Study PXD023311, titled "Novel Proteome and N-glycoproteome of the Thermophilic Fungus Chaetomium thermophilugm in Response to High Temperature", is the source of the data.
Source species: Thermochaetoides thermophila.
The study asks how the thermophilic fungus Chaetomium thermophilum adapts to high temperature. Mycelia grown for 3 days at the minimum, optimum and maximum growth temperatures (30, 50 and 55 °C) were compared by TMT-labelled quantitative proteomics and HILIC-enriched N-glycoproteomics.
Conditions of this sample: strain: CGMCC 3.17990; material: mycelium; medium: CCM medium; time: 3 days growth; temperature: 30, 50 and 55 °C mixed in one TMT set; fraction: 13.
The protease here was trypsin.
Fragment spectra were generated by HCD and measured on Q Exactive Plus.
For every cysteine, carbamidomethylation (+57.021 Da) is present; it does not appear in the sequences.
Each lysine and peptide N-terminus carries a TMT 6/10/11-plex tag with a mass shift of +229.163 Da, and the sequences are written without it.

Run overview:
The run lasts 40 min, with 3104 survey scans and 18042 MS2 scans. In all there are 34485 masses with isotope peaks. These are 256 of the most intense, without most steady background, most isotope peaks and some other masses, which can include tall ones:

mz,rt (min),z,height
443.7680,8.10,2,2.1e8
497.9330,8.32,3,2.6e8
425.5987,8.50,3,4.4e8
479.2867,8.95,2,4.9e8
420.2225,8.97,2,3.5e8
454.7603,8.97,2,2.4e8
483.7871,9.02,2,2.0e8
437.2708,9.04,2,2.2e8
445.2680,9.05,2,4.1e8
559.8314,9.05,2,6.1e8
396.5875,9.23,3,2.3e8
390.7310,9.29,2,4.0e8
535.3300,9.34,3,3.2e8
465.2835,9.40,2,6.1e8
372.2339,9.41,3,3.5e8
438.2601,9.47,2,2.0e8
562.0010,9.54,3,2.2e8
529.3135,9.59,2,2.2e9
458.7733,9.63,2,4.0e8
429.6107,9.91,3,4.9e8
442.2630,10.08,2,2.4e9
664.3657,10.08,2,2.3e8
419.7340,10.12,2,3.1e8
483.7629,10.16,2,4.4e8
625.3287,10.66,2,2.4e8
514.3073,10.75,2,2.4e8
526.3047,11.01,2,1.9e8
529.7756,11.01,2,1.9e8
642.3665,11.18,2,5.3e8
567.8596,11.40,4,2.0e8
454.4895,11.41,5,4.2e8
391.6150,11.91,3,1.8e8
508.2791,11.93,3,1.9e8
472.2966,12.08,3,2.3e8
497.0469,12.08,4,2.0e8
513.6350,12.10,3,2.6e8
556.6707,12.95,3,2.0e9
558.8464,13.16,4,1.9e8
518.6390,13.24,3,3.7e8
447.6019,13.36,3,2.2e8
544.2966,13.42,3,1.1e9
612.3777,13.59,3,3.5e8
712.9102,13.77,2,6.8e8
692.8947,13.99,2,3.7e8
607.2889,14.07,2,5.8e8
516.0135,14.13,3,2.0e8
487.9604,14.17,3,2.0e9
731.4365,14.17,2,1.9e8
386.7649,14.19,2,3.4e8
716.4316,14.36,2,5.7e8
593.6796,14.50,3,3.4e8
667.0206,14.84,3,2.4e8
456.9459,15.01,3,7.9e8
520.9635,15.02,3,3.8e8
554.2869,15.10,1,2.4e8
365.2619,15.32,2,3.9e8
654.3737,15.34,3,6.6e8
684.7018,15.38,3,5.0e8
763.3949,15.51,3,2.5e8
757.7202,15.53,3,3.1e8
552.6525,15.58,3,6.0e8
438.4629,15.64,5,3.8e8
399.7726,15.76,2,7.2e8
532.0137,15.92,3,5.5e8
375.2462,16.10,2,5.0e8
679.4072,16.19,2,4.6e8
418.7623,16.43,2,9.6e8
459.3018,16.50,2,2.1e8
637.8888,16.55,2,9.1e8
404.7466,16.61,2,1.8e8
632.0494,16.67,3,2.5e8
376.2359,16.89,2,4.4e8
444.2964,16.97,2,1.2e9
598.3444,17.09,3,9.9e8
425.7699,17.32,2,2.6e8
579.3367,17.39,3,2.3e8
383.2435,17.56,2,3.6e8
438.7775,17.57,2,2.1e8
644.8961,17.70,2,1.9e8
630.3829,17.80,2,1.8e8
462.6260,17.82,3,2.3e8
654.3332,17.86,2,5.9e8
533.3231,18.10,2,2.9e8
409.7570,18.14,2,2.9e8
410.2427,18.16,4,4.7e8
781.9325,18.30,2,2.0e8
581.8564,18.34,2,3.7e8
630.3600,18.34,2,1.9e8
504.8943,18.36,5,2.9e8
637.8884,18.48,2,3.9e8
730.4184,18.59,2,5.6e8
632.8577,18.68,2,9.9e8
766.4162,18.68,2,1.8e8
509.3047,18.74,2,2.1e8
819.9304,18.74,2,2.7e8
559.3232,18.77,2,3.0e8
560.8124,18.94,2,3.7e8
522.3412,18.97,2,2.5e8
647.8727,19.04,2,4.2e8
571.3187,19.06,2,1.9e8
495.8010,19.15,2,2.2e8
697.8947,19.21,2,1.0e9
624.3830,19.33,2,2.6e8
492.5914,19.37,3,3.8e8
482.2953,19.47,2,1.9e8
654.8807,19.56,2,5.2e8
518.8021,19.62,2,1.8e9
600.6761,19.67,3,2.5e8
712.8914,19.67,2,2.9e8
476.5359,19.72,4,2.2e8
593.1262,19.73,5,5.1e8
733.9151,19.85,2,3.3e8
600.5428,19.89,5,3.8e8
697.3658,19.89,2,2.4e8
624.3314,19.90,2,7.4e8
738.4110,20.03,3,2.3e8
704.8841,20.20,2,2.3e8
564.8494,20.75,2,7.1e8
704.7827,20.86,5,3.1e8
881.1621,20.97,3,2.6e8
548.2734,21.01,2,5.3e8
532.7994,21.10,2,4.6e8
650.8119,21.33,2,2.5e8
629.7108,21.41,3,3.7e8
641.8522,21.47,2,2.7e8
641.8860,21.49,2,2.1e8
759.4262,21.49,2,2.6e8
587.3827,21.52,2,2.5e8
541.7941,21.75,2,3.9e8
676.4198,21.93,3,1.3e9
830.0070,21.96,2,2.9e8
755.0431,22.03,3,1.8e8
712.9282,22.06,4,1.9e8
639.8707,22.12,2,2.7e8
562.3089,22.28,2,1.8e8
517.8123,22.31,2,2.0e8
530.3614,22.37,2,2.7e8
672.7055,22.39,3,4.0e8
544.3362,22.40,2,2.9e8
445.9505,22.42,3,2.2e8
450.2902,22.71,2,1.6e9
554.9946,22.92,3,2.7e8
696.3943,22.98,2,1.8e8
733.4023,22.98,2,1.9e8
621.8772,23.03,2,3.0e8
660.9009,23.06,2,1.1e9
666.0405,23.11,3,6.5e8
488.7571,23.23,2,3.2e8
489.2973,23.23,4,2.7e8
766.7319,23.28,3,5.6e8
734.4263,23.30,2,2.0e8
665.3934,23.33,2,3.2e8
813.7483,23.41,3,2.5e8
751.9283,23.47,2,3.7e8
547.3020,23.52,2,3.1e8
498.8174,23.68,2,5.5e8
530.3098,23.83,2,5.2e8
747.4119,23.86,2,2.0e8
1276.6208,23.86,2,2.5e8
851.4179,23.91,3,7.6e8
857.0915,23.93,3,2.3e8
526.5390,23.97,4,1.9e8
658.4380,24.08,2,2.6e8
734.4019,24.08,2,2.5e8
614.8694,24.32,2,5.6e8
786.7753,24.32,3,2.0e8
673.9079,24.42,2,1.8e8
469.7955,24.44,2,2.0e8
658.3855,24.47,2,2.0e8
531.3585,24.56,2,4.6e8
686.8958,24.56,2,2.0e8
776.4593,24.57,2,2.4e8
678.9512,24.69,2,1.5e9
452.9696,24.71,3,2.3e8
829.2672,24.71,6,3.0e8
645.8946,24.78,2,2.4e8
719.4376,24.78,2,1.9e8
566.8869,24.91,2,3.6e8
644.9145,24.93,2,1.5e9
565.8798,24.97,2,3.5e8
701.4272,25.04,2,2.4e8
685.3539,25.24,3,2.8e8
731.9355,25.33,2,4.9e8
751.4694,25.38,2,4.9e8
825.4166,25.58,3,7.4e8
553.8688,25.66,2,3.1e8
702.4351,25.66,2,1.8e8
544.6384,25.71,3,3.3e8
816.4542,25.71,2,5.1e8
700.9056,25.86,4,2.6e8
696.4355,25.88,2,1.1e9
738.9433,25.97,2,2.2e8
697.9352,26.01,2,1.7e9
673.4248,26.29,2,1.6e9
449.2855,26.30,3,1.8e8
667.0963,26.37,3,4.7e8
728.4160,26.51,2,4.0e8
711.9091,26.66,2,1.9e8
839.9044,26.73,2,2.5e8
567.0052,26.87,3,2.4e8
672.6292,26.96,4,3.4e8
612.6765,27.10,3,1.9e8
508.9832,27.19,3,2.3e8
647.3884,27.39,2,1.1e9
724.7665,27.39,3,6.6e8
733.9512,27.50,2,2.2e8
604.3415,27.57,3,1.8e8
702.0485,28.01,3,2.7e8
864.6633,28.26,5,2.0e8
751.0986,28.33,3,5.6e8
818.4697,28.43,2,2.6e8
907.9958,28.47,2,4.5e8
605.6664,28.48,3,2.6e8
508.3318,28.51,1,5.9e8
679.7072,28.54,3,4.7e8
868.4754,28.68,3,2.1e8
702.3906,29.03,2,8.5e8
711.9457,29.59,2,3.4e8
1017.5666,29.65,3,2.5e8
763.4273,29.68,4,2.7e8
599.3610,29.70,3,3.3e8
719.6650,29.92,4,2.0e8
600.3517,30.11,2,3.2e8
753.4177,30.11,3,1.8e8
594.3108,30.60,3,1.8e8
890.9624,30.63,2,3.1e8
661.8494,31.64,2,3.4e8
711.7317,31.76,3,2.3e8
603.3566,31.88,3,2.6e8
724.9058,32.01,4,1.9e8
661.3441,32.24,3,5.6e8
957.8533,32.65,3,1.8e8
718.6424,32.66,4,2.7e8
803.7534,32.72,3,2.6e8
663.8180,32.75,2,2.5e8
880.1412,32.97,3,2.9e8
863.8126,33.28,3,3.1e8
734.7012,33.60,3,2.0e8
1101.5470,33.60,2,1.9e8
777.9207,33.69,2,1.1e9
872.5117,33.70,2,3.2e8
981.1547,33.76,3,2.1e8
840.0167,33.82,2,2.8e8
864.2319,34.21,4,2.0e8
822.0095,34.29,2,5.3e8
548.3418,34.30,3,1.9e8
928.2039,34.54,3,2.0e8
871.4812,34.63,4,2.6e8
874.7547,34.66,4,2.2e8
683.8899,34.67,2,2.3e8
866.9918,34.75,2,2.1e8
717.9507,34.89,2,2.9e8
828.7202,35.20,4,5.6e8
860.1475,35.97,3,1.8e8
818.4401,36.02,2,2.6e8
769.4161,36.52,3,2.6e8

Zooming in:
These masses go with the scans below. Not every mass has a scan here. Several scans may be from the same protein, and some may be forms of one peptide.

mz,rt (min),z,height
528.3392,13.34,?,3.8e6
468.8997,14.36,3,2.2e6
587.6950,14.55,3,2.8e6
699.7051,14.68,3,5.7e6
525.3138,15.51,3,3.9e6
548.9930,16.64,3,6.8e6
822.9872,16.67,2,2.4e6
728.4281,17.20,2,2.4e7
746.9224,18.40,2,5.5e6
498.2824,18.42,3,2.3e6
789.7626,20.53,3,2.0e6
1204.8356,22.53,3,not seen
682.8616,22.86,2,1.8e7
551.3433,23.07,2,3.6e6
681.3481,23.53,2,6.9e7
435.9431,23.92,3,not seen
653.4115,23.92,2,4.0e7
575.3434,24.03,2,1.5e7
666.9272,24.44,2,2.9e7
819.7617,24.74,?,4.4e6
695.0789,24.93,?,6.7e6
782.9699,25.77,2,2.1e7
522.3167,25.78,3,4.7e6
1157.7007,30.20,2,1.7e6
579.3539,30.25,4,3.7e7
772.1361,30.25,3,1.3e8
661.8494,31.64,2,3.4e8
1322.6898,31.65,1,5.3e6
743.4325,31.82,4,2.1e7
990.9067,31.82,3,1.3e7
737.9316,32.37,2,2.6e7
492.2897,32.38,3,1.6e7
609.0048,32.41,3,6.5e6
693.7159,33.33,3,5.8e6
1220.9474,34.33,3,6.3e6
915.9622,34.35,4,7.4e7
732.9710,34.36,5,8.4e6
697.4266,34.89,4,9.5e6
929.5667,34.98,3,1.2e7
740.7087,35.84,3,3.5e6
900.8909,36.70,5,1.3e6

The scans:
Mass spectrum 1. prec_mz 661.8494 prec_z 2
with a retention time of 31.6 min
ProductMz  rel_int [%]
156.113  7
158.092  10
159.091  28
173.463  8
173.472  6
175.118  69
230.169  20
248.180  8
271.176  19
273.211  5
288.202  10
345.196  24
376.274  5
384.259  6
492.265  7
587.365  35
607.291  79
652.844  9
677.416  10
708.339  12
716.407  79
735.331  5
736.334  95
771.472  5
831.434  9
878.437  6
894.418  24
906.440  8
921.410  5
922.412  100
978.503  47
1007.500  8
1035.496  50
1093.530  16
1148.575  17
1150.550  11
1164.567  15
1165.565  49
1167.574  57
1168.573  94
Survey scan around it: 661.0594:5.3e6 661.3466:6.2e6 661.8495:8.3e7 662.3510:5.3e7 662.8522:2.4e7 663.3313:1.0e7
What each peak is:
175.118  y1 +R
288.202  y2 +L
587.365  y4 +WI
716.407  y5 +E
831.434  y6 +D
978.503  y7 +F
345.196  b1 +D
492.265  b2 +F
607.291  b3 +D
736.334  b4 +E
922.412  b5 +W
1035.496  b6 +I
1148.575  b7 +L
158.092  y1-NH3
271.176  y2-NH3
384.259  y3-NH3
708.339  a4
894.418  a5
1007.500  a6
652.844  p-H2O^2+
159.091  immonium W
230.169  whole tag
Peptide: DFDEWILR, probability 99%
From: UDP-galactopyranose mutase-like protein (CTHT_0002740, G0RZF1, Chaetomium thermophilum)

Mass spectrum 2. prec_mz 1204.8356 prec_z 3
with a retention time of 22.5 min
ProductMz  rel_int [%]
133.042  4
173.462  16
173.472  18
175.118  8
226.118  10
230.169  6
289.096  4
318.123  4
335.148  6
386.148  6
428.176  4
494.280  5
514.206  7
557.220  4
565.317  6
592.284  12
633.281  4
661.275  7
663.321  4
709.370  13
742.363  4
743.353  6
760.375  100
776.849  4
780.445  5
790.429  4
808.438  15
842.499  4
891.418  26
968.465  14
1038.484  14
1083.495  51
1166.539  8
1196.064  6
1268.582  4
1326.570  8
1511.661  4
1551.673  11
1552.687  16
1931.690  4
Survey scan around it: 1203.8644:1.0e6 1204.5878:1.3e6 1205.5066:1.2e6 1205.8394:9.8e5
What each peak is:
175.118  y1 +R
335.148  y2 +C
592.284  y5 +GSI
663.321  y6 +A
760.375  y7 +P
891.418  y8 +M
1038.484  y9 +F
1166.539  y10 +Q
1326.570  y11 +C
1551.673  y13 +PQ
494.280  b2 +YT
565.317  b3 +A
709.370  b5 +GS
808.438  b6 +V
968.465  b7 +C
1083.495  b8 +D
318.123  y2-NH3
742.363  y7-H2O
743.353  y7-NH3
790.429  b6-H2O
780.445  a6
226.118  int(PQ)
289.096  int(QC)
386.148  int(PQC)
428.176  int(PSNE)
514.206  int(PQCQ)
557.220  int(PSNEE)
661.275  int(PQCQF)
133.042  immonium C(cam)
230.169  whole tag
1552.687  y13 M+1
Peptide: YTAGSVCDPSNEECCTPQCQFMPAGSICR selected as M+1, probability 95%
From: Disintegrin and metalloproteinase domain-containing protein B (CTHT_0004400, G0RZW0, Chaetomium thermophilum)

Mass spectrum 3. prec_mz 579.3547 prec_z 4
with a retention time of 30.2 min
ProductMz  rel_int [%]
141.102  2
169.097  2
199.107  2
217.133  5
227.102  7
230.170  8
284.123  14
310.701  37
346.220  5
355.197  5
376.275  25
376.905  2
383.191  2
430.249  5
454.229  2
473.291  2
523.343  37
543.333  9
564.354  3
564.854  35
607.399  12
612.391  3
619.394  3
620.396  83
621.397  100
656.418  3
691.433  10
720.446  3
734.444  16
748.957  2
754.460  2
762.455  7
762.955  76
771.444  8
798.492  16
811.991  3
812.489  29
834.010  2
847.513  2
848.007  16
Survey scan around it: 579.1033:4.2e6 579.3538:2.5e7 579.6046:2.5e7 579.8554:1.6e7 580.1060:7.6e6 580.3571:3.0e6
What each peak is:
376.275  y1 +K
523.343  y2 +F
620.396  y3 +P
310.701  y3^2+
691.433  y4 +A
346.220  y4^2+
430.249  b2 +AE
543.333  b3 +L
656.418  b4 +L
771.444  b5 +D
564.854  b6^2+ +K
621.397  b7^2+ +L
734.444  b9^2+ +PE
762.955  b10^2+ +G
812.489  b11^2+ +V
848.007  b12^2+ +A
612.391  b7-H2O^2+
141.102  int(AP-CO)
169.097  int(AP)
199.107  int(PE-CO)
227.102  int(PE)
284.123  int(PEG)
383.191  int(PEGV)
454.229  int(PEGVA)
473.291  int(DK)
230.170  whole tag
Peptide: AELLDKLPEGVAPFK, probability 99%
From: 6-phosphogluconolactonase (CTHT_0025400, G0S5Y8, Chaetomium thermophilum)

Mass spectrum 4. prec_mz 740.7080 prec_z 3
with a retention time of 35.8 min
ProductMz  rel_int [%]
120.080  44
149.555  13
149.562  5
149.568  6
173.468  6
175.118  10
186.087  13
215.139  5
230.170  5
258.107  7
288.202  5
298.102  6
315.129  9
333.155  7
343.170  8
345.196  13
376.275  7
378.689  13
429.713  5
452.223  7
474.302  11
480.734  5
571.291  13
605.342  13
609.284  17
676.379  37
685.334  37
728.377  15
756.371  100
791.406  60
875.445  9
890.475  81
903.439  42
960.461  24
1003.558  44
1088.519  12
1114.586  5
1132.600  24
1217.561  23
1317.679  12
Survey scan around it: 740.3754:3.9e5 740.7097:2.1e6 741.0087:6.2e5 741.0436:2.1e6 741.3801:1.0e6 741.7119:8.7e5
What each peak is:
175.118  y1 +R
288.202  y2 +I
474.302  y4 +SV
605.342  y5 +M
676.379  y6 +A
791.406  y7 +D
890.475  y8 +V
1003.558  y9 +I
1132.600  y10 +E
1317.679  y12 +GQ
345.196  b1 +D
571.291  b3 +PE
685.334  b4 +N
756.371  b5 +A
903.439  b6 +F
960.461  b7 +G
1088.519  b8 +Q
1217.561  b9 +E
1114.586  y10-H2O
728.377  a5
875.445  a6
186.087  int(NA)
258.107  int(QE)
315.129  int(ENA)
333.155  int(NAF)
120.080  immonium F
230.170  whole tag
Peptide: DPENAFGQEIVDAMSVIR, probability 99%
From: TATA-binding protein-associated factor mot1 (CTHT_0026210, G0S6C0, Chaetomium thermophilum)

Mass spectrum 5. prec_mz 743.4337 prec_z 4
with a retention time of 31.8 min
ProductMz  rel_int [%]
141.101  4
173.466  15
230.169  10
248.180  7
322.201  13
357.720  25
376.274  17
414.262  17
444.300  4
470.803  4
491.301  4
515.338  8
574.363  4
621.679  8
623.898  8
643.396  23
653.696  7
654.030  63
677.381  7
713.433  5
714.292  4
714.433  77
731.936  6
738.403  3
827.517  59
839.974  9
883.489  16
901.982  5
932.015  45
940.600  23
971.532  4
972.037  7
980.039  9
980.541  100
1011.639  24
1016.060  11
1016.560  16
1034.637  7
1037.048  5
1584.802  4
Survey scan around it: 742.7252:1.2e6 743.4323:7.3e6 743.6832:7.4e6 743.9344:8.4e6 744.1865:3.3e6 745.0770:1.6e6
What each peak is:
376.274  y1 +K
491.301  y2 +D
677.381  y3 +W
1034.637  y4 +K
574.363  y5^2+ +I
623.898  y6^2+ +V
731.936  y8^2+ +TD
839.974  y10^2+ +SE
883.489  y11^2+ +S
932.015  y12^2+ +P
621.679  y12^3+
980.541  y13^2+ +P
654.030  y13^3+
1016.060  y14^2+ +A
444.300  b2 +TL
515.338  b3 +A
643.396  b4 +Q
714.433  b5 +A
827.517  b6 +L
940.600  b7 +L
1011.639  b8 +A
971.532  y13-H2O^2+
972.037  y13-NH3^2+
230.169  whole tag
1016.560  y14^2+ M+1
Peptide: TLAQALLAPPSSETDVIKWDK, probability 99%
From: 6-phosphogluconolactonase (CTHT_0025400, G0S5Y8, Chaetomium thermophilum)

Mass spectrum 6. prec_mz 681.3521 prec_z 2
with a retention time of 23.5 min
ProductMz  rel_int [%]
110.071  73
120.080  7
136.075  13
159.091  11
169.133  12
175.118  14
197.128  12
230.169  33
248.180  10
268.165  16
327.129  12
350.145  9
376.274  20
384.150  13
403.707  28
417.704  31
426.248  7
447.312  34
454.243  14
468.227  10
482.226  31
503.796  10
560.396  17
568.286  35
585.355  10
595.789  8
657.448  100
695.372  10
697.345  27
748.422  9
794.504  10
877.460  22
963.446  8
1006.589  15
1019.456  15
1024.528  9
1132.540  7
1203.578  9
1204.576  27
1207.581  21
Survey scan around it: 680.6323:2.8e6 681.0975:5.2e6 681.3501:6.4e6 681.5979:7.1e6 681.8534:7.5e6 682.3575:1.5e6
What each peak is:
175.118  y1 +R
1019.456  y8
585.355  b4
748.422  b5 +Y
877.460  b6 +E
1024.528  b7 +F
468.227  y3-NH3
120.080  immonium F
136.075  immonium Y
230.169  whole tag
Peptide: LGNAYEFYR, probability 90%
From: Uncharacterized protein (CTHT_0048650, G0SB26, Chaetomium thermophilum)

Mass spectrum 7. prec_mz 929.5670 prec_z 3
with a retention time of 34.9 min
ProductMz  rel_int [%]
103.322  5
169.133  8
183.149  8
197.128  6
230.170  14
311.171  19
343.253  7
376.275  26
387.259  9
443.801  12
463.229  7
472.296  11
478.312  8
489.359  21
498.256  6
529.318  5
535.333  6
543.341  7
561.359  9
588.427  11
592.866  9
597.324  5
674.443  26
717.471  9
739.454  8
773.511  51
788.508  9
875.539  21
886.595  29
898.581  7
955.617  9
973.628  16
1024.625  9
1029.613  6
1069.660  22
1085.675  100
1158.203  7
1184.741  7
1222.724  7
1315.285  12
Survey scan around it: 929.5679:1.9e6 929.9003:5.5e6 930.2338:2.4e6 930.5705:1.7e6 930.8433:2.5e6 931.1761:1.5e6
What each peak is:
376.275  y1 +K
489.359  y2 +L
1029.613  y7
1024.625  y16^2+
1158.203  y19^2+ +GPL
1222.724  y20^2+ +E
343.253  b1 +L
472.296  b2 +E
529.318  b3 +G
739.454  b5 +PL
230.170  whole tag
Peptide: LEGPLPAILQQIVRPNEVTLK, probability 90%
From: Uncharacterized protein (CTHT_0048650, G0SB26, Chaetomium thermophilum)

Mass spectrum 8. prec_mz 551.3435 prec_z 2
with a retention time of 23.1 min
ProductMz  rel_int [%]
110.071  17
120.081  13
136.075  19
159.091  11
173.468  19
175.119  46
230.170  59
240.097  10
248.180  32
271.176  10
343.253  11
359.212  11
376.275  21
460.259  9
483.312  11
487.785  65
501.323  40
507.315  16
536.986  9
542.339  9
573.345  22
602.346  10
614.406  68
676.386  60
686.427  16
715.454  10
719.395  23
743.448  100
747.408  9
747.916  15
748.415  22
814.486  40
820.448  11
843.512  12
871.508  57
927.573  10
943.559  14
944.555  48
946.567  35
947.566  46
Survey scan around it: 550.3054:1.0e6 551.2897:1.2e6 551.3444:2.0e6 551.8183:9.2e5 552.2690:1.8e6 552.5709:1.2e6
What each peak is:
175.119  y1 +R
359.212  b1 +E
460.259  b2 +T
573.345  b3 +L
686.427  b4 +I
743.448  b5 +G
814.486  b6 +A
927.573  b7 +L
271.176  y2-NH3
715.454  a5
542.339  p-H2O^2+
230.170  whole tag
Peptide: ETLIGALR, probability 99%
From: Chromatin modification-related protein (CTHT_0006750, G0RYH9, Chaetomium thermophilum)

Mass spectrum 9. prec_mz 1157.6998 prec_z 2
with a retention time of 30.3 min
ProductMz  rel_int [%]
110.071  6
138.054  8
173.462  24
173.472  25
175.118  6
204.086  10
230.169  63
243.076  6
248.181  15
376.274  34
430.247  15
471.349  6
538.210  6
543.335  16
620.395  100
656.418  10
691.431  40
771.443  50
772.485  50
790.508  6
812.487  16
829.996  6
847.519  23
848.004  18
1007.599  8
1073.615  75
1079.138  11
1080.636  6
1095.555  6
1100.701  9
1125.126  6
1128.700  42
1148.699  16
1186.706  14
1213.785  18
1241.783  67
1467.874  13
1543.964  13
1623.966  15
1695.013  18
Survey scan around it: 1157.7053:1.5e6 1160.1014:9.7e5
Same neutral mass as scan 3, in a different charge state and at about the same time. Shared peaks include scan 3's b3, b4, b5, b11^2+, b12^2+, y1, y3 and y4.
What each peak is:
376.274  y1 +K
620.395  y3 +PF
691.431  y4 +A
790.508  y5 +V
847.519  y6 +G
1073.615  y8 +PE
1186.706  y9 +L
1543.964  y10 +K
772.485  y10^2+
829.996  y11^2+ +D
1007.599  y14^2+ +ELL
430.247  b2 +AE
543.335  b3 +L
656.418  b4 +L
771.443  b5 +D
1128.700  b6 +K
1241.783  b7 +L
1467.874  b9 +PE
1623.966  b11 +GV
812.487  b11^2+
1695.013  b12 +A
848.004  b12^2+
1100.701  a6
1213.785  a7
1148.699  p-H2O^2+
471.349  int(KL)
230.169  whole tag
Peptide: AELLDKLPEGVAPFK, probability 99%
From: 6-phosphogluconolactonase (CTHT_0025400, G0S5Y8, Chaetomium thermophilum)

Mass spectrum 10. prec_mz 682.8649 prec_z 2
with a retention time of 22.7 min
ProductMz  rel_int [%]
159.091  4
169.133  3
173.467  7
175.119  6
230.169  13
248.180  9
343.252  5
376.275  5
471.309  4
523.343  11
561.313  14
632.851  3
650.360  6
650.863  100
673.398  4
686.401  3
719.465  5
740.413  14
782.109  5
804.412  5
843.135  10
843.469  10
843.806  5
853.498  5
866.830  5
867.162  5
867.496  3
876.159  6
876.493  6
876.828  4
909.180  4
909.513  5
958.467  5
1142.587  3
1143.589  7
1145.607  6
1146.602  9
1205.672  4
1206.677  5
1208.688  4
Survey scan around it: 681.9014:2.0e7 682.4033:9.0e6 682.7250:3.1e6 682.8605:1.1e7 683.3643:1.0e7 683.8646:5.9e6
What each peak is:
175.119  y1 +R
561.313  y4 +IWS
343.252  b1 +L
471.309  b2 +Q
804.412  b5 +AM[Oxidation]D
958.467  y8-CH4SO
740.413  b5-CH4SO
853.498  b6-CH4SO
650.863  p-CH4SO^2+
159.091  immonium W
230.169  whole tag
Peptide: LQAM[Oxidation]DIWSR, probability 90%
From: UDP-galactopyranose mutase-like protein (CTHT_0002740, G0RZF1, Chaetomium thermophilum)

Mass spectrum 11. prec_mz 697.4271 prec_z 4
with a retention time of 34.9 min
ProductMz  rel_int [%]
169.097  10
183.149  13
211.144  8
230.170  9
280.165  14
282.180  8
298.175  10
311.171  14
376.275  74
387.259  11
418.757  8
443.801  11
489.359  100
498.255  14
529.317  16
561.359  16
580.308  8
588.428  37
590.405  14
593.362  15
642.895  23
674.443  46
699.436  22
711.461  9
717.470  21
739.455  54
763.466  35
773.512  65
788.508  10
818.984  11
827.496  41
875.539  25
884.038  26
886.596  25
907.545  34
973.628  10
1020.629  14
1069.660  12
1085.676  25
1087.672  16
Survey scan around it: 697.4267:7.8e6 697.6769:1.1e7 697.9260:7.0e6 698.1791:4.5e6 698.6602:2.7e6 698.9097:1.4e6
The same neutral mass as scan 7, in a different charge state and at about the same time. Recurring here: scan 7's b3, b5, y1 and y2.
What each peak is:
376.275  y1 +K
489.359  y2 +L
590.405  y3 +T
593.362  y8^2+
642.895  y9^2+ +V
699.436  y10^2+ +I
763.466  y11^2+ +Q
827.496  y12^2+ +Q
884.038  y13^2+ +L
529.317  b3 +LEG
739.455  b5 +PL
907.545  b7 +PA
1020.629  b8 +I
818.984  y12-NH3^2+
711.461  a5
169.097  int(PA)
183.149  int(PL-CO)
211.144  int(PL)
282.180  int(LPA)
230.170  whole tag
Peptide: LEGPLPAILQQIVRPNEVTLK, probability 99%
From: Uncharacterized protein (CTHT_0048650, G0SB26, Chaetomium thermophilum)

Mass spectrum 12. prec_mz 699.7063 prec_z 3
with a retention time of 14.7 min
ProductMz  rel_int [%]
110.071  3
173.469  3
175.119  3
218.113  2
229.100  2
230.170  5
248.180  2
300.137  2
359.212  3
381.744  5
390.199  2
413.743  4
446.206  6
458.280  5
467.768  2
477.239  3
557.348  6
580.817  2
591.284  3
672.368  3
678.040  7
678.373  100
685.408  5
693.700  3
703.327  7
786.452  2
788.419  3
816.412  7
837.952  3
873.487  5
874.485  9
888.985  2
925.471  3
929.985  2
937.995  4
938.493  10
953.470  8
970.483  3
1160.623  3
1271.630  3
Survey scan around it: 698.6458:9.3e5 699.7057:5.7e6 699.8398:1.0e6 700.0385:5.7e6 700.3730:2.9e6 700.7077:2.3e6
What each peak is:
175.119  y1 +R
413.743  y4^2+ +KFM[Oxidation]
359.212  b1 +E
458.280  b2 +V
557.348  b3 +V
685.408  b4 +Q
786.452  b5 +T
873.487  b6 +S
1271.630  b10
381.744  y4-CH4SO^2+
1160.623  y8-CH4SO
678.373  p-CH4SO^3+
693.700  p-H2O^3+
230.170  whole tag
Peptide: EVVQTSPEGDKFM[Oxidation]R, probability 99%
From: Sm domain-containing protein (CTHT_0032950, G0S5H2, Chaetomium thermophilum)

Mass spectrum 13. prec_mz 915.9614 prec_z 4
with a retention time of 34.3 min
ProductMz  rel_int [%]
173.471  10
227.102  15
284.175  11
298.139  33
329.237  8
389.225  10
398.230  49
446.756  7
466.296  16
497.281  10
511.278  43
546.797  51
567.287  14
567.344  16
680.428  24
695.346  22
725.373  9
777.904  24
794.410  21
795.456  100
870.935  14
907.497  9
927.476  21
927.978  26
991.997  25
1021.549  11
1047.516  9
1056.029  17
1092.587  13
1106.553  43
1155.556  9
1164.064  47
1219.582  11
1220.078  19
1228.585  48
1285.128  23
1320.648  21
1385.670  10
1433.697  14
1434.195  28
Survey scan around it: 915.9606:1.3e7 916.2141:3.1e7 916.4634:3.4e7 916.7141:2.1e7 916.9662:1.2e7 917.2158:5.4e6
What each peak is:
567.287  y5
695.346  y6 +Q
794.410  y7 +V
907.497  y8 +L
777.904  y13^2+
870.935  y15^2+ +AD
927.476  y16^2+ +L
991.997  y17^2+ +E
1056.029  y18^2+ +Q
1106.553  y19^2+ +T
1164.064  y20^2+ +D
1228.585  y21^2+ +E
1285.128  y22^2+ +L
1320.648  y23^2+ +A
1433.697  y25^2+ +PE
329.237  b1 +V
466.296  b2 +H
567.344  b3 +T
284.175  b3^2+
680.428  b4 +I
795.456  b5 +D
398.230  b5^2+
446.756  b6^2+ +P
1021.549  b7 +E
511.278  b7^2+
1092.587  b8 +A
546.797  b8^2+
725.373  b11^2+ +LED
1047.516  y18-NH3^2+
1155.556  y20-NH3^2+
1219.582  y21-H2O^2+
1220.078  y21-NH3^2+
389.225  b5-H2O^2+
227.102  int(PE)
298.139  int(PEA)
927.978  y16^2+ M+1
1434.195  y25^2+ M+1
Peptide: VHTIDPEALEDTQELADRYEQALVQSFASR, probability 99%
From: 6-phosphogluconolactonase (CTHT_0025400, G0S5Y8, Chaetomium thermophilum)

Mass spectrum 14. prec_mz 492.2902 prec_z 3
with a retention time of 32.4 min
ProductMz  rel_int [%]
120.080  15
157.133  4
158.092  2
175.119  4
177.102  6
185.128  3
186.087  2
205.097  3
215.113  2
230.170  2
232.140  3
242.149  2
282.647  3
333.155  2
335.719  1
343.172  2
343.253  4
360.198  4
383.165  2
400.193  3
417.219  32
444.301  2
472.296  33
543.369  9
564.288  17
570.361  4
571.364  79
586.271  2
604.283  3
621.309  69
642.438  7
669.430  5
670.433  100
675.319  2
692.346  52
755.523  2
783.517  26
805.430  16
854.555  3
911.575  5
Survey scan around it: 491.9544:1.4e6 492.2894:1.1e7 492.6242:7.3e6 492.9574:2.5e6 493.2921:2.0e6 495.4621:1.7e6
What each peak is:
175.119  y1 +R
232.140  y2 +G
360.198  y3 +Q
417.219  y4 +G
564.288  y5 +F
282.647  y5^2+
621.309  y6 +G
692.346  y7 +A
805.430  y8 +L
343.253  b1 +L
472.296  b2 +E
571.364  b3 +V
670.433  b4 +V
783.517  b5 +L
854.555  b6 +A
911.575  b7 +G
158.092  y1-NH3
215.113  y2-NH3
343.172  y3-NH3
400.193  y4-NH3
604.283  y6-NH3
675.319  y7-NH3
444.301  a2
543.369  a3
642.438  a4
755.523  a5
157.133  int(LA-CO)
177.102  int(GF-CO)
185.128  int(LA)
186.087  int(GQ)
205.097  int(GF)
242.149  int(LAG)
333.155  int(FGQ)
120.080  immonium F
230.170  whole tag
Peptide: LEVVLAGFGQGR, probability 99%
From: Small ribosomal subunit protein uS11m (CTHT_0056440, G0SC97, Chaetomium thermophilum)

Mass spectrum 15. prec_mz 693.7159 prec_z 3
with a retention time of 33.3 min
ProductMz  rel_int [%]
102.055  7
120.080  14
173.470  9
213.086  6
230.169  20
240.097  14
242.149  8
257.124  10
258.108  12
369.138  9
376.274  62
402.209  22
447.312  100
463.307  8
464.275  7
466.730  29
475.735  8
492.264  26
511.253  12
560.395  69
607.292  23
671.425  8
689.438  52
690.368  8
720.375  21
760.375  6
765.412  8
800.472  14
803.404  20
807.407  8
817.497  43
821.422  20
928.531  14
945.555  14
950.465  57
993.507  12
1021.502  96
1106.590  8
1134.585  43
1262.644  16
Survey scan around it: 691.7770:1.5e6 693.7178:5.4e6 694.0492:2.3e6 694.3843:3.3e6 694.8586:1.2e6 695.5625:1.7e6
What each peak is: nothing assigned
Peptide: no reliable match

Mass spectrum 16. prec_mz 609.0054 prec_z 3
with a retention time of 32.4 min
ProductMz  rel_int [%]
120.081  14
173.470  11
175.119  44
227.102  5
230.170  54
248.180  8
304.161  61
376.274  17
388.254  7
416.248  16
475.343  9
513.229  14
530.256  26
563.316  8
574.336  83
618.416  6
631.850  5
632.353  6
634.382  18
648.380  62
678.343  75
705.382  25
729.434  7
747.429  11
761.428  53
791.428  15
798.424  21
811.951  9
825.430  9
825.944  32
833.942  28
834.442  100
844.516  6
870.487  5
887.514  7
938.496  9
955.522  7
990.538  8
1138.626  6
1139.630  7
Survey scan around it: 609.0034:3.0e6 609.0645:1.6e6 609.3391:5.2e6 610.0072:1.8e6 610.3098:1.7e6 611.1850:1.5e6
What each peak is:
175.119  y1 +R
304.161  y2 +E
530.256  y4 +PE
887.514  y5 +K
574.336  y7^2+ +LF
631.850  y8^2+ +D
705.382  y9^2+ +F
416.248  b1 +W
563.316  b2 +F
678.343  b3 +D
791.428  b4 +L
938.496  b5 +F
648.380  b6^2+ +K
761.428  b8^2+ +PE
825.944  b9^2+ +E
513.229  y4-NH3
870.487  y5-NH3
388.254  a1
227.102  int(PE)
618.416  int(LFK)
120.081  immonium F
230.170  whole tag
632.353  y8^2+ M+1
Peptide: WFDLFKPEER, probability 99%
From: Uncharacterized protein (CTHT_0048650, G0SB26, Chaetomium thermophilum)

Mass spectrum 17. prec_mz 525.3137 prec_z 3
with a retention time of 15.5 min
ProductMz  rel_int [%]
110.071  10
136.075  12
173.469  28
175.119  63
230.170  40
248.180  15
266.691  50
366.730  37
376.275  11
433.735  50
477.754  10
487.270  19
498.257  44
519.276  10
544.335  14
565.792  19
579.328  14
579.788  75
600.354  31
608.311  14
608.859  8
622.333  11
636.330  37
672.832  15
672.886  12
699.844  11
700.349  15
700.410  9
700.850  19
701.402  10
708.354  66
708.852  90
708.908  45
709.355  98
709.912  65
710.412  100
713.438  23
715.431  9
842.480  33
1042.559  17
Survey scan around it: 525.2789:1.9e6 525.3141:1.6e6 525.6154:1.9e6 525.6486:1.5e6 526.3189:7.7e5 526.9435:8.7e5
What each peak is:
175.119  y1 +R
266.691  y2^2+ +K
366.730  y4^2+ +AE
544.335  y7^2+ +LLE
608.859  y8^2+ +E
487.270  b2 +QE
600.354  b3 +L
713.438  b4 +L
842.480  b5 +E
1042.559  b7 +AE
700.410  b8^2+ +K
715.431  y4-NH3
230.170  whole tag
Peptide: QELLEAEKR, probability 95%
From: UBA domain-containing protein (CTHT_0065230, G0SG67, Chaetomium thermophilum)

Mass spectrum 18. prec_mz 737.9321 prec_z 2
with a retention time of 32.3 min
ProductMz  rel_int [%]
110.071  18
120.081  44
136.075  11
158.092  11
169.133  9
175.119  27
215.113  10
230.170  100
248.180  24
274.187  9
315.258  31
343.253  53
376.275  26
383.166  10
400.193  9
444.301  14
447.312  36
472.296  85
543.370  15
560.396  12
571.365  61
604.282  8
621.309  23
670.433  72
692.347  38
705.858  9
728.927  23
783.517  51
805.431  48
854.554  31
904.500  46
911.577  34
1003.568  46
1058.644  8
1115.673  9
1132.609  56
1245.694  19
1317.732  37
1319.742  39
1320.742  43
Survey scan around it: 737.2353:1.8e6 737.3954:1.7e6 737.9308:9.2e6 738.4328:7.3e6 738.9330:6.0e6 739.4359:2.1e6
The same neutral mass as scan 14, at another charge and at about the same time. Recurring here: scan 14's b4, b5, b6, b7, y1, y6, y7 and y8.
What each peak is:
175.119  y1 +R
621.309  y6
692.347  y7 +A
805.431  y8 +L
904.500  y9 +V
1003.568  y10 +V
1132.609  y11 +E
343.253  b1 +L
472.296  b2 +E
571.365  b3 +V
670.433  b4 +V
783.517  b5 +L
854.554  b6 +A
911.577  b7 +G
1058.644  b8 +F
1115.673  b9 +G
158.092  y1-NH3
215.113  y2-NH3
400.193  y4-NH3
604.282  y6-NH3
315.258  a1
444.301  a2
543.370  a3
728.927  p-H2O^2+
120.081  immonium F
230.170  whole tag
Peptide: LEVVLAGFGQGR, probability 99%
From: Small ribosomal subunit protein uS11m (CTHT_0056440, G0SC97, Chaetomium thermophilum)

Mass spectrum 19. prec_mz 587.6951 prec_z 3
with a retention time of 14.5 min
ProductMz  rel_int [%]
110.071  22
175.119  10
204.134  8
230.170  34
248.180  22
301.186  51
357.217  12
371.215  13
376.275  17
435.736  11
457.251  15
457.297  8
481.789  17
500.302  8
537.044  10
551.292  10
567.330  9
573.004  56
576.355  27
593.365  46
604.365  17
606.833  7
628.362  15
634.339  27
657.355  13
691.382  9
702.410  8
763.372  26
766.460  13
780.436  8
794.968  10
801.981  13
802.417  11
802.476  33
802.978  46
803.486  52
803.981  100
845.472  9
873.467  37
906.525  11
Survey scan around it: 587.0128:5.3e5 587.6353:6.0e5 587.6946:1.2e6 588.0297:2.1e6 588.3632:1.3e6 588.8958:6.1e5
What each peak is:
376.275  y1 +K
576.355  y3 +AE
691.382  y4 +D
593.365  b7^2+
230.170  whole tag
Peptide: GEVVKVDAEK, probability 90%
From: UDP-galactopyranose mutase-like protein (CTHT_0002740, G0RZF1, Chaetomium thermophilum)

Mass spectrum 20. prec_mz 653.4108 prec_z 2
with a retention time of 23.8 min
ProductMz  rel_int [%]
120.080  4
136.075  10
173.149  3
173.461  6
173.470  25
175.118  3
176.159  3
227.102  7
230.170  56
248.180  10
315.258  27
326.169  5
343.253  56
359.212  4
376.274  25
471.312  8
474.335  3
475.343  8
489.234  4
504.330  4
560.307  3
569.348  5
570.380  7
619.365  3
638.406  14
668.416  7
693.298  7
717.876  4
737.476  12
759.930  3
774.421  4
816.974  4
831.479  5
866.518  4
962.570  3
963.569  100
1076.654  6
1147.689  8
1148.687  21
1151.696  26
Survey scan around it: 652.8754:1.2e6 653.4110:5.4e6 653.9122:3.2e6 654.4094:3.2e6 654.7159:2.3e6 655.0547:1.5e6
What each peak is:
376.274  y1 +K
475.343  y2 +V
638.406  y3 +Y
737.476  y4 +V
866.518  y5 +E
963.569  y6 +P
343.253  b1 +L
569.348  b3 +PE
668.416  b4 +V
831.479  b5 +Y
315.258  a1
227.102  int(PE)
326.169  int(PEV)
489.234  int(PEVY)
136.075  immonium Y
230.170  whole tag
Peptide: LPEVYVK, probability 99%
From: Sm domain-containing protein (CTHT_0032950, G0S5H2, Chaetomium thermophilum)

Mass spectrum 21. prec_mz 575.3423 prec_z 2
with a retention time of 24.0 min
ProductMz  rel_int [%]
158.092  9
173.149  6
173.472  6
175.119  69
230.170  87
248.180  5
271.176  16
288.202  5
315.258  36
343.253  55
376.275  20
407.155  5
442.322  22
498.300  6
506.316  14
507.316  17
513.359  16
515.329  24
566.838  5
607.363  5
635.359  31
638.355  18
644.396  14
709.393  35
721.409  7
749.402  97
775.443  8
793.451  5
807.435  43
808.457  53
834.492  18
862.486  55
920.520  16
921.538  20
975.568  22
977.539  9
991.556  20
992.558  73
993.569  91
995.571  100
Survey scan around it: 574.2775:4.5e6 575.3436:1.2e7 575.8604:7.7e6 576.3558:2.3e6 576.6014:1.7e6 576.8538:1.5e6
What each peak is:
175.119  y1 +R
288.202  y2 +L
515.329  y4 +NI
807.435  y6 +YE
343.253  b1 +I
506.316  b2 +Y
635.359  b3 +E
749.402  b4 +N
862.486  b5 +I
975.568  b6 +L
158.092  y1-NH3
271.176  y2-NH3
498.300  y4-NH3
315.258  a1
607.363  a3
721.409  a4
834.492  a5
407.155  int(YEN)
230.170  whole tag
Peptide: IYENILR, probability 99%
From: cAMP-dependent protein kinase (CTHT_0023760, G0S518, Chaetomium thermophilum)

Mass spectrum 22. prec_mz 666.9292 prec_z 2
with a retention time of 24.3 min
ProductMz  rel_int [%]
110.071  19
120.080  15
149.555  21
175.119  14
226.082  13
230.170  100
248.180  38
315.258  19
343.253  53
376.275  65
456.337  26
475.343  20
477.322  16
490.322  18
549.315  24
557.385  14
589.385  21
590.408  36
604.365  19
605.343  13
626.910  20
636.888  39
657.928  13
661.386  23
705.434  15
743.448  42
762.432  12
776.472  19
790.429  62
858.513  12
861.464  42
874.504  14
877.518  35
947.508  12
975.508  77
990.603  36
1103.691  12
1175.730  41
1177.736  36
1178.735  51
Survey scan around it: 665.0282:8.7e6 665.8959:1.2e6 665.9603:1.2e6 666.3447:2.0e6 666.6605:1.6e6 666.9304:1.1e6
What each peak is:
376.275  y1 +K
477.322  y2 +T
590.408  y3 +L
705.434  y4 +D
776.472  y5 +A
877.518  y6 +T
990.603  y7 +I
343.253  b1 +L
456.337  b2 +I
557.385  b3 +T
743.448  b5 +AD
315.258  a1
657.928  p-H2O^2+
230.170  whole tag
Peptide: LITADLTK, probability 99%
From: cAMP-dependent protein kinase (CTHT_0023760, G0S518, Chaetomium thermophilum)

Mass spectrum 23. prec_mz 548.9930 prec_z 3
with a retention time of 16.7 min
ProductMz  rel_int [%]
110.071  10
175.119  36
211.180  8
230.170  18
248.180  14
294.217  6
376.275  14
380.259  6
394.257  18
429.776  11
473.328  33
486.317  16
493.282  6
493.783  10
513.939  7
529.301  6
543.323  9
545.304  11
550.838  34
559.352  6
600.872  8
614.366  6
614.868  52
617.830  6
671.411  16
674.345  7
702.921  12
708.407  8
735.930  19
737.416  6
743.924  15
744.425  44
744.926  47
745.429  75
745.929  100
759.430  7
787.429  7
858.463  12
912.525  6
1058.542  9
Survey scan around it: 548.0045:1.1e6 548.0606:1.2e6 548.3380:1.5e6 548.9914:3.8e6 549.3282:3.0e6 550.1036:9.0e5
What each peak is:
175.119  y1 +R
545.304  y4 +QIE
674.345  y5 +E
787.429  y6 +L
858.463  y7 +A
1058.542  y9 +AE
294.217  b1^2+ +K
394.257  b3^2+ +AE
429.776  b4^2+ +A
486.317  b5^2+ +L
550.838  b6^2+ +E
614.868  b7^2+ +Q
671.411  b8^2+ +I
735.930  b9^2+ +E
543.323  p-NH3^3+
230.170  whole tag
Peptide: KAEALEQIER, probability 99%
From: UBA domain-containing protein (CTHT_0065230, G0SG67, Chaetomium thermophilum)

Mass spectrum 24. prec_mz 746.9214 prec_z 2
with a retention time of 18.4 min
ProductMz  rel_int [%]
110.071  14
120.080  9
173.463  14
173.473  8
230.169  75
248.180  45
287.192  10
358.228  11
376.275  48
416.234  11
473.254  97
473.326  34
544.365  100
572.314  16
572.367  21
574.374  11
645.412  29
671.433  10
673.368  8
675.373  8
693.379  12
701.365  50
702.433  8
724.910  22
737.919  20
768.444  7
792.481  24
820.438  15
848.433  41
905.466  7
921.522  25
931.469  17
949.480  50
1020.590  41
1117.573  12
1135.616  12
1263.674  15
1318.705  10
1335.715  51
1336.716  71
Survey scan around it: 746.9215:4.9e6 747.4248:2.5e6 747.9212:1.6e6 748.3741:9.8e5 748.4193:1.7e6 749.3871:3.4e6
What each peak is:
376.275  y1 +K
544.365  y3 +PA
645.412  y4 +T
792.481  y5 +F
921.522  y6 +E
1020.590  y7 +V
1135.616  y8 +D
287.192  b1 +G
358.228  b2 +A
473.254  b3 +D
701.365  b5 +VE
848.433  b6 +F
949.480  b7 +T
1117.573  b9 +PA
931.469  b7-H2O
673.368  a5
820.438  a6
737.919  p-H2O^2+
120.080  immonium F
230.169  whole tag
Peptide: GADVEFTPAK, probability 99%
From: Interferon-related developmental regulator N-terminal domain-containing protein (CTHT_0062730, G0SE74, Chaetomium thermophilum)

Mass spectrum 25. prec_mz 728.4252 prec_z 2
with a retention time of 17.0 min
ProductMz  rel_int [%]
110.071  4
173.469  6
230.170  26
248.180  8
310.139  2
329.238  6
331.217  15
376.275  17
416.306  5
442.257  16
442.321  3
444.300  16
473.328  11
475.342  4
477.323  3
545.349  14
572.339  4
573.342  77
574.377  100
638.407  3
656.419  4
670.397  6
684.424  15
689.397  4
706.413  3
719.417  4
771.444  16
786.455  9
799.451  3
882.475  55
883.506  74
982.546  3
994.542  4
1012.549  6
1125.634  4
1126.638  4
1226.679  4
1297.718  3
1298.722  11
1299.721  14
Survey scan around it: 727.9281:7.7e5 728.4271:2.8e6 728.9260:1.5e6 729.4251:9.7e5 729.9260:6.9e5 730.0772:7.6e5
What each peak is:
376.275  y1 +K
477.323  y2 +T
574.377  y3 +P
689.397  y4 +D
786.455  y5 +P
883.506  y6 +P
442.257  y6^2+
1012.549  y7 +E
1125.634  y8 +L
331.217  b1 +T
444.300  b2 +L
573.342  b3 +E
670.397  b4 +P
882.475  b6 +PD
994.542  y7-H2O
416.306  a2
545.349  a3
719.417  p-H2O^2+
310.139  int(PPD)
230.170  whole tag
1126.638  y8 M+1
Peptide: TLEPPDPTK, probability 99%
From: Uncharacterized protein (CTHT_0071940, G0SFS4, Chaetomium thermophilum)
Likely co-fragmented peptide: VIVDDPNPK, charge 2, m/z 727.93; its peaks: b2 442.321, y2 473.328, b4 656.419, y4 684.424, b5 771.444, y5 799.451

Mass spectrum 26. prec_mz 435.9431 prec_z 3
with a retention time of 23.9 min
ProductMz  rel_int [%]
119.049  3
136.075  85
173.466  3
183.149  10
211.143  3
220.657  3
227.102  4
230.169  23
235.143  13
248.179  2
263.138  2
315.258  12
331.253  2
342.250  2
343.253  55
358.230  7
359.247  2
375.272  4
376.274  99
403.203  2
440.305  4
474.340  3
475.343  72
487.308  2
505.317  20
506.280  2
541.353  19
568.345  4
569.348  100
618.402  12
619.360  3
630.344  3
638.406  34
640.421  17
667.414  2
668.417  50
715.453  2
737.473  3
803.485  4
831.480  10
The same neutral mass as scan 20, in a different charge state and at about the same time. Shared peaks include scan 20's b1, b3, b4, b5, y1, y2, y3 and y4.
What each peak is:
376.274  y1 +K
475.343  y2 +V
638.406  y3 +Y
737.473  y4 +V
343.253  b1 +L
440.305  b2 +P
569.348  b3 +E
668.417  b4 +V
831.480  b5 +Y
359.247  y1-NH3
315.258  a1
541.353  a3
640.421  a4
803.485  a5
227.102  int(PE)
235.143  int(VY-CO)
263.138  int(VY)
136.075  immonium Y
230.169  whole tag
Peptide: LPEVYVK, probability 99%
From: Sm domain-containing protein (CTHT_0032950, G0S5H2, Chaetomium thermophilum)

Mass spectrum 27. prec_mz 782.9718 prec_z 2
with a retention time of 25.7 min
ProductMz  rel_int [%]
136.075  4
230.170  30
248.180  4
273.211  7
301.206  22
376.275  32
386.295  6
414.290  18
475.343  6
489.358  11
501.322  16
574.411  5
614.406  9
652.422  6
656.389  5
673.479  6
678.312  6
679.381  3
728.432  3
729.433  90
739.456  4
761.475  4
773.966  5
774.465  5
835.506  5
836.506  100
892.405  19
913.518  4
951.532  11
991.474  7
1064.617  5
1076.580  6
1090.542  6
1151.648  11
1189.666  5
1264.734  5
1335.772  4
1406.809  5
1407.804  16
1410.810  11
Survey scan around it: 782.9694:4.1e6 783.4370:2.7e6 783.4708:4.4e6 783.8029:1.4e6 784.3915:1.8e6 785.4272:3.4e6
What each peak is:
376.275  y1 +K
489.358  y2 +I
652.422  y3 +Y
739.456  y4 +S
836.506  y5 +P
951.532  y6 +D
1064.617  y7 +L
1151.648  y8 +S
1264.734  y9 +I
301.206  b1 +A
414.290  b2 +I
501.322  b3 +S
614.406  b4 +L
729.433  b5 +D
913.518  b7 +PS
1076.580  b8 +Y
1189.666  b9 +I
273.211  a1
386.295  a2
773.966  p-H2O^2+
136.075  immonium Y
230.170  whole tag
774.465  p-H2O^2+ M+1
Peptide: AISLDPSYIK, probability 99%
From: J domain-containing protein (CTHT_0070140, G0SHI5, Chaetomium thermophilum)

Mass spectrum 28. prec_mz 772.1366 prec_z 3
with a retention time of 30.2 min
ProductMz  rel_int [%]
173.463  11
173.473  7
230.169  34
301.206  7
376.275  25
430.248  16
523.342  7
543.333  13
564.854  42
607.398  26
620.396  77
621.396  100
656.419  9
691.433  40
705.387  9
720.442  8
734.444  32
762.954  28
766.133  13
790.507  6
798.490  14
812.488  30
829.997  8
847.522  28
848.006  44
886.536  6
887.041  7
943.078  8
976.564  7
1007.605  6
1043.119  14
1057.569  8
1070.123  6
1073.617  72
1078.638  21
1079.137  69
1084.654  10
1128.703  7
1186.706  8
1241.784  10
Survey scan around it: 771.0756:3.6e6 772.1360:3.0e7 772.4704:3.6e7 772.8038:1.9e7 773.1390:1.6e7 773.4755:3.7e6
Same neutral mass as scan 3, at another charge and at about the same time. Shared peaks include scan 3's b9^2+, b10^2+, b11^2+, b12^2+, y1, y2, y3 and y4.
What each peak is:
376.275  y1 +K
523.342  y2 +F
620.396  y3 +P
691.433  y4 +A
790.507  y5 +V
847.522  y6 +G
976.564  y7 +E
1073.617  y8 +P
1186.706  y9 +L
829.997  y11^2+ +DK
886.536  y12^2+ +L
943.078  y13^2+ +L
1007.605  y14^2+ +E
301.206  b1 +A
430.248  b2 +E
543.333  b3 +L
656.419  b4 +L
1128.703  b6 +DK
564.854  b6^2+
1241.784  b7 +L
621.396  b7^2+
734.444  b9^2+ +PE
762.954  b10^2+ +G
812.488  b11^2+ +V
848.006  b12^2+ +A
766.133  p-H2O^3+
230.169  whole tag
887.041  y12^2+ M+1
Peptide: AELLDKLPEGVAPFK, probability 99%
From: 6-phosphogluconolactonase (CTHT_0025400, G0S5Y8, Chaetomium thermophilum)

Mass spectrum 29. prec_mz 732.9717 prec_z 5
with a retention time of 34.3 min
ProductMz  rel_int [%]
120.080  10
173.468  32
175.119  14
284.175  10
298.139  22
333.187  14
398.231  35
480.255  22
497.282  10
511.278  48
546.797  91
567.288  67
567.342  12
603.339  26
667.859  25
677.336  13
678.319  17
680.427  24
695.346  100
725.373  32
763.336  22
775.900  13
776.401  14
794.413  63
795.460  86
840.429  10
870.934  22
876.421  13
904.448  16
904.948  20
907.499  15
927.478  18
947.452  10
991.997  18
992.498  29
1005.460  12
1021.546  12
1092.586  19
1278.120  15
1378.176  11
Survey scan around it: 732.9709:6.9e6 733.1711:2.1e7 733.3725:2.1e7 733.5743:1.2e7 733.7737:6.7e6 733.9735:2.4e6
The same neutral mass as scan 13, in a different charge state and at about the same time. The peaks in common include scan 13's b11^2+, y5, y6, y7, y8, y15^2+, y16^2+ and y17^2+.
What each peak is:
175.119  y1 +R
333.187  y3 +AS
480.255  y4 +F
567.288  y5 +S
695.346  y6 +Q
794.413  y7 +V
907.499  y8 +L
870.934  y15^2+
927.478  y16^2+ +L
991.997  y17^2+ +E
567.342  b3 +VHT
284.175  b3^2+
680.427  b4 +I
795.460  b5 +D
398.231  b5^2+
1021.546  b7 +PE
511.278  b7^2+
1092.586  b8 +A
546.797  b8^2+
603.339  b9^2+ +L
667.859  b10^2+ +E
725.373  b11^2+ +D
775.900  b12^2+ +T
904.448  b14^2+ +QE
1278.120  b20^2+
677.336  y6-H2O
678.319  y6-NH3
776.401  y7-H2O
298.139  int(PEA)
120.080  immonium F
904.948  b14^2+ M+1
992.498  y17^2+ M+1
Peptide: VHTIDPEALEDTQELADRYEQALVQSFASR, probability 99%
From: 6-phosphogluconolactonase (CTHT_0025400, G0S5Y8, Chaetomium thermophilum)

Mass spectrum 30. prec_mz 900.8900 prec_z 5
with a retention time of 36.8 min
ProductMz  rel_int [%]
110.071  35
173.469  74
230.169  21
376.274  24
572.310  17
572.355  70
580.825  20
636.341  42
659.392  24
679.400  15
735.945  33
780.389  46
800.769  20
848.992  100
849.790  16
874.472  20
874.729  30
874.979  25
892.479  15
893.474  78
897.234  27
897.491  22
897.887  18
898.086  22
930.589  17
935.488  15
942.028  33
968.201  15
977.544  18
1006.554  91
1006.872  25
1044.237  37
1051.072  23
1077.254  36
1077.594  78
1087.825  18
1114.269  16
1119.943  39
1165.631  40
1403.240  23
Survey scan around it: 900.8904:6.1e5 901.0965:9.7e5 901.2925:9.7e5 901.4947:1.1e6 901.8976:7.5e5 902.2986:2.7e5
What each peak is:
376.274  y1 +K
930.589  y7
572.355  y9^2+ +GR
679.400  y11^2+ +VD
735.945  y12^2+ +L
848.992  y14^2+ +PE
942.028  y16^2+ +GE
977.544  y17^2+ +A
1051.072  y18^2+ +F
968.201  y23^3+
1044.237  y25^3+ +LD
1077.254  y26^3+ +V
1119.943  y27^3+ +Q
1165.631  y28^3+ +H
780.389  b4
893.474  b5 +L
1006.554  b6 +I
572.310  b7^2+ +H
636.341  b8^2+ +Q
800.769  b16^3+
849.790  b17^3+ +F
892.479  b19^3+ +AG
935.488  b20^3+ +E
897.491  p-NH3^5+
110.071  immonium H
230.169  whole tag
1077.594  y26^3+ M+1
Peptide: ICYNLIHQVLDKLESDFAGEPELVDGRPTLAATK, probability 99%
From: Nucleoporin NUP170 (NUP170, G0S7B6, Chaetomium thermophilum)

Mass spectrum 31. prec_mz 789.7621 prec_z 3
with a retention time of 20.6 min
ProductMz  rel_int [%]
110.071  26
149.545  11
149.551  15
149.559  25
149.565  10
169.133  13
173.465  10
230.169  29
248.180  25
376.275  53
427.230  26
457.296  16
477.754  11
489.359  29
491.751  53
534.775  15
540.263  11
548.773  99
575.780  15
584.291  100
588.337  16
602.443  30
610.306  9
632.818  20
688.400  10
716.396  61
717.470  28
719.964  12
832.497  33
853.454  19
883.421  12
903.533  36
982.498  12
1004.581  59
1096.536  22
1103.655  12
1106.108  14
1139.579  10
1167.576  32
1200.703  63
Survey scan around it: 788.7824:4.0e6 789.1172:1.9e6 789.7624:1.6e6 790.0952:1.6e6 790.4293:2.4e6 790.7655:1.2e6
What each peak is:
376.275  y1 +K
489.359  y2 +I
602.443  y3 +L
717.470  y4 +D
832.497  y5 +D
903.533  y6 +A
1004.581  y7 +T
1103.655  y8 +V
1200.703  y9 +P
457.296  b2 +VQ
588.337  b3 +M
716.396  b4 +Q
853.454  b5 +H
427.230  b5^2+
982.498  b6 +E
491.751  b6^2+
1096.536  b7 +N
548.773  b7^2+
1167.576  b8 +A
584.291  b8^2+
632.818  b9^2+ +P
883.421  b14^2+
540.263  b7-NH3^2+
575.780  b8-NH3^2+
688.400  a4
1139.579  a8
110.071  immonium H
230.169  whole tag
Peptide: VQMQHENAPVTADDLIK, probability 99%
From: Sm domain-containing protein (CTHT_0032950, G0S5H2, Chaetomium thermophilum)

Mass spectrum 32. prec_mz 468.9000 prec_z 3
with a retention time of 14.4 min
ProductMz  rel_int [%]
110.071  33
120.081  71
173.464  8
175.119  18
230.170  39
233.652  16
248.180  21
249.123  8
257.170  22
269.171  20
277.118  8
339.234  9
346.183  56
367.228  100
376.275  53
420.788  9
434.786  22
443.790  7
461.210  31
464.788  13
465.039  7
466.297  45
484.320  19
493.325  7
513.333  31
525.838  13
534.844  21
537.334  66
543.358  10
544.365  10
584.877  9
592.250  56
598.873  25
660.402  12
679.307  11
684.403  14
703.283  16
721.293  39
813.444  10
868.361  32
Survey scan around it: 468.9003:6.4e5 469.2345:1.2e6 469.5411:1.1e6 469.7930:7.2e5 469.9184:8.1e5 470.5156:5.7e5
What each peak is:
175.119  y1 +R
346.183  y3 +GN
461.210  y4 +D
592.250  y5 +M
721.293  y6 +E
868.361  y7 +F
367.228  b1 +H
466.297  b2 +V
233.652  b2^2+
537.334  b3 +A
269.171  b3^2+
684.403  b4 +F
813.444  b5 +E
703.283  y6-H2O
339.234  a1
249.123  int(FE-CO)
277.118  int(FE)
110.071  immonium H
120.081  immonium F
230.170  whole tag
Peptide: HVAFEMDGNR, probability 99%
From: Chromatin modification-related protein (CTHT_0006750, G0RYH9, Chaetomium thermophilum)

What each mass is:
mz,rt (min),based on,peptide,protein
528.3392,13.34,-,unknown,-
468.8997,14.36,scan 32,HVAFEMDGNR,Chromatin modification-related protein (G0RYH9)
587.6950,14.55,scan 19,GEVVKVDAEK,UDP-galactopyranose mutase-like protein (G0RZF1)
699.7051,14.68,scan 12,EVVQTSPEGDKFM[Oxidation]R,Sm domain-containing protein (G0S5H2)
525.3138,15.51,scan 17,QELLEAEKR,UBA domain-containing protein (G0SG67)
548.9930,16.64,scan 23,KAEALEQIER,UBA domain-containing protein (G0SG67)
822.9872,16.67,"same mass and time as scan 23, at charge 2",KAEALEQIER,UBA domain-containing protein (G0SG67)
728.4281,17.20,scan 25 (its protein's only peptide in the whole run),TLEPPDPTK,Uncharacterized protein (G0SFS4) (rests on one peptide)
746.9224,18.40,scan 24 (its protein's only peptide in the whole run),GADVEFTPAK,Interferon-related developmental regulator N-terminal domain-containing protein (G0SE74) (rests on one peptide)
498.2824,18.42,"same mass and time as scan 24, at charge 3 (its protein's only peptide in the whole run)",GADVEFTPAK,Interferon-related developmental regulator N-terminal domain-containing protein (G0SE74) (rests on one peptide)
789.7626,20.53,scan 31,VQMQHENAPVTADDLIK,Sm domain-containing protein (G0S5H2)
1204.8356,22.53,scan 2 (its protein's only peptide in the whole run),YTAGSVCDPSNEECCTPQCQFMPAGSICR selected as M+1,Disintegrin and metalloproteinase domain-containing protein B (G0RZW0) (rests on one peptide)
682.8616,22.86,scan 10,LQAM[Oxidation]DIWSR,UDP-galactopyranose mutase-like protein (G0RZF1)
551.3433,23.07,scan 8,ETLIGALR,Chromatin modification-related protein (G0RYH9)
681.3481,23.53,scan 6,LGNAYEFYR,Uncharacterized protein (G0SB26)
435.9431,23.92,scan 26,LPEVYVK,Sm domain-containing protein (G0S5H2)
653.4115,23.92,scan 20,LPEVYVK,Sm domain-containing protein (G0S5H2)
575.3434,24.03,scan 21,IYENILR,cAMP-dependent protein kinase (G0S518)
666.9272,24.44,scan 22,LITADLTK,cAMP-dependent protein kinase (G0S518)
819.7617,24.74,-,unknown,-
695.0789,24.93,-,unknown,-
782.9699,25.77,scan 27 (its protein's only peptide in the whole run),AISLDPSYIK,J domain-containing protein (G0SHI5) (rests on one peptide)
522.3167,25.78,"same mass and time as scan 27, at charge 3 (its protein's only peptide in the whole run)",AISLDPSYIK,J domain-containing protein (G0SHI5) (rests on one peptide)
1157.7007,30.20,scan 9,AELLDKLPEGVAPFK,6-phosphogluconolactonase (G0S5Y8)
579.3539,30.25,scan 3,AELLDKLPEGVAPFK,6-phosphogluconolactonase (G0S5Y8)
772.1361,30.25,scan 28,AELLDKLPEGVAPFK,6-phosphogluconolactonase (G0S5Y8)
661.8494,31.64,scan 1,DFDEWILR,UDP-galactopyranose mutase-like protein (G0RZF1)
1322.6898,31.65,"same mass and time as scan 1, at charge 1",DFDEWILR,UDP-galactopyranose mutase-like protein (G0RZF1)
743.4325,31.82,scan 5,TLAQALLAPPSSETDVIKWDK,6-phosphogluconolactonase (G0S5Y8)
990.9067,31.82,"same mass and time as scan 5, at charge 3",TLAQALLAPPSSETDVIKWDK,6-phosphogluconolactonase (G0S5Y8)
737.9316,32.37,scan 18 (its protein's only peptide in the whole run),LEVVLAGFGQGR,Small ribosomal subunit protein uS11m (G0SC97) (rests on one peptide)
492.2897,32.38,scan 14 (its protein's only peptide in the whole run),LEVVLAGFGQGR,Small ribosomal subunit protein uS11m (G0SC97) (rests on one peptide)
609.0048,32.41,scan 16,WFDLFKPEER,Uncharacterized protein (G0SB26)
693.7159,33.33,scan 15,unknown,-
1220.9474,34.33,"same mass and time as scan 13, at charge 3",VHTIDPEALEDTQELADRYEQALVQSFASR,6-phosphogluconolactonase (G0S5Y8)
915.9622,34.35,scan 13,VHTIDPEALEDTQELADRYEQALVQSFASR,6-phosphogluconolactonase (G0S5Y8)
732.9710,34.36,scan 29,VHTIDPEALEDTQELADRYEQALVQSFASR,6-phosphogluconolactonase (G0S5Y8)
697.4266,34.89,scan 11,LEGPLPAILQQIVRPNEVTLK,Uncharacterized protein (G0SB26)
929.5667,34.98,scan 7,LEGPLPAILQQIVRPNEVTLK,Uncharacterized protein (G0SB26)
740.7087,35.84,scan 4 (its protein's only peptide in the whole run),DPENAFGQEIVDAMSVIR,TATA-binding protein-associated factor mot1 (G0S6C0) (rests on one peptide)
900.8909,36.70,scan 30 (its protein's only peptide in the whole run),ICYNLIHQVLDKLESDFAGEPELVDGRPTLAATK,NUP170 (rests on one peptide)

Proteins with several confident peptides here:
- Scans 1, 10 and 19: 3 peptides of UDP-galactopyranose mutase-like protein (CTHT_0002740, G0RZF1, Chaetomium thermophilum). These scans cover residues 139-146, 238-247 and 435-443 of its 515 residues.
- Scans 3, 5, 9, 13, 28 and 29: 3 peptides of 6-phosphogluconolactonase (CTHT_0025400, G0S5Y8, Chaetomium thermophilum). These scans cover residues 50-70 and 95-139 of its 261 residues.
- Scans 6, 7, 11 and 16: 3 peptides of Uncharacterized protein (CTHT_0048650, G0SB26, Chaetomium thermophilum). These scans cover residues 47-67, 161-169 and 553-562 of its 622 residues.
- Scans 8 and 32: 2 peptides of Chromatin modification-related protein (CTHT_0006750, G0RYH9, Chaetomium thermophilum). These scans cover residues 28-35 and 42-51 of its 1398 residues.
- Scans 12, 20, 26 and 31: 3 peptides of Sm domain-containing protein (CTHT_0032950, G0S5H2, Chaetomium thermophilum). These scans cover residues 42-62 and 229-245 of its 769 residues.
- Scans 17 and 23: 2 peptides of UBA domain-containing protein (CTHT_0065230, G0SG67, Chaetomium thermophilum). These scans cover residues 104-112 and 761-770 of its 964 residues.
- Scans 21 and 22: 2 peptides of cAMP-dependent protein kinase (CTHT_0023760, G0S518, Chaetomium thermophilum). These scans cover residues 394-400 and 420-427 of its 501 residues.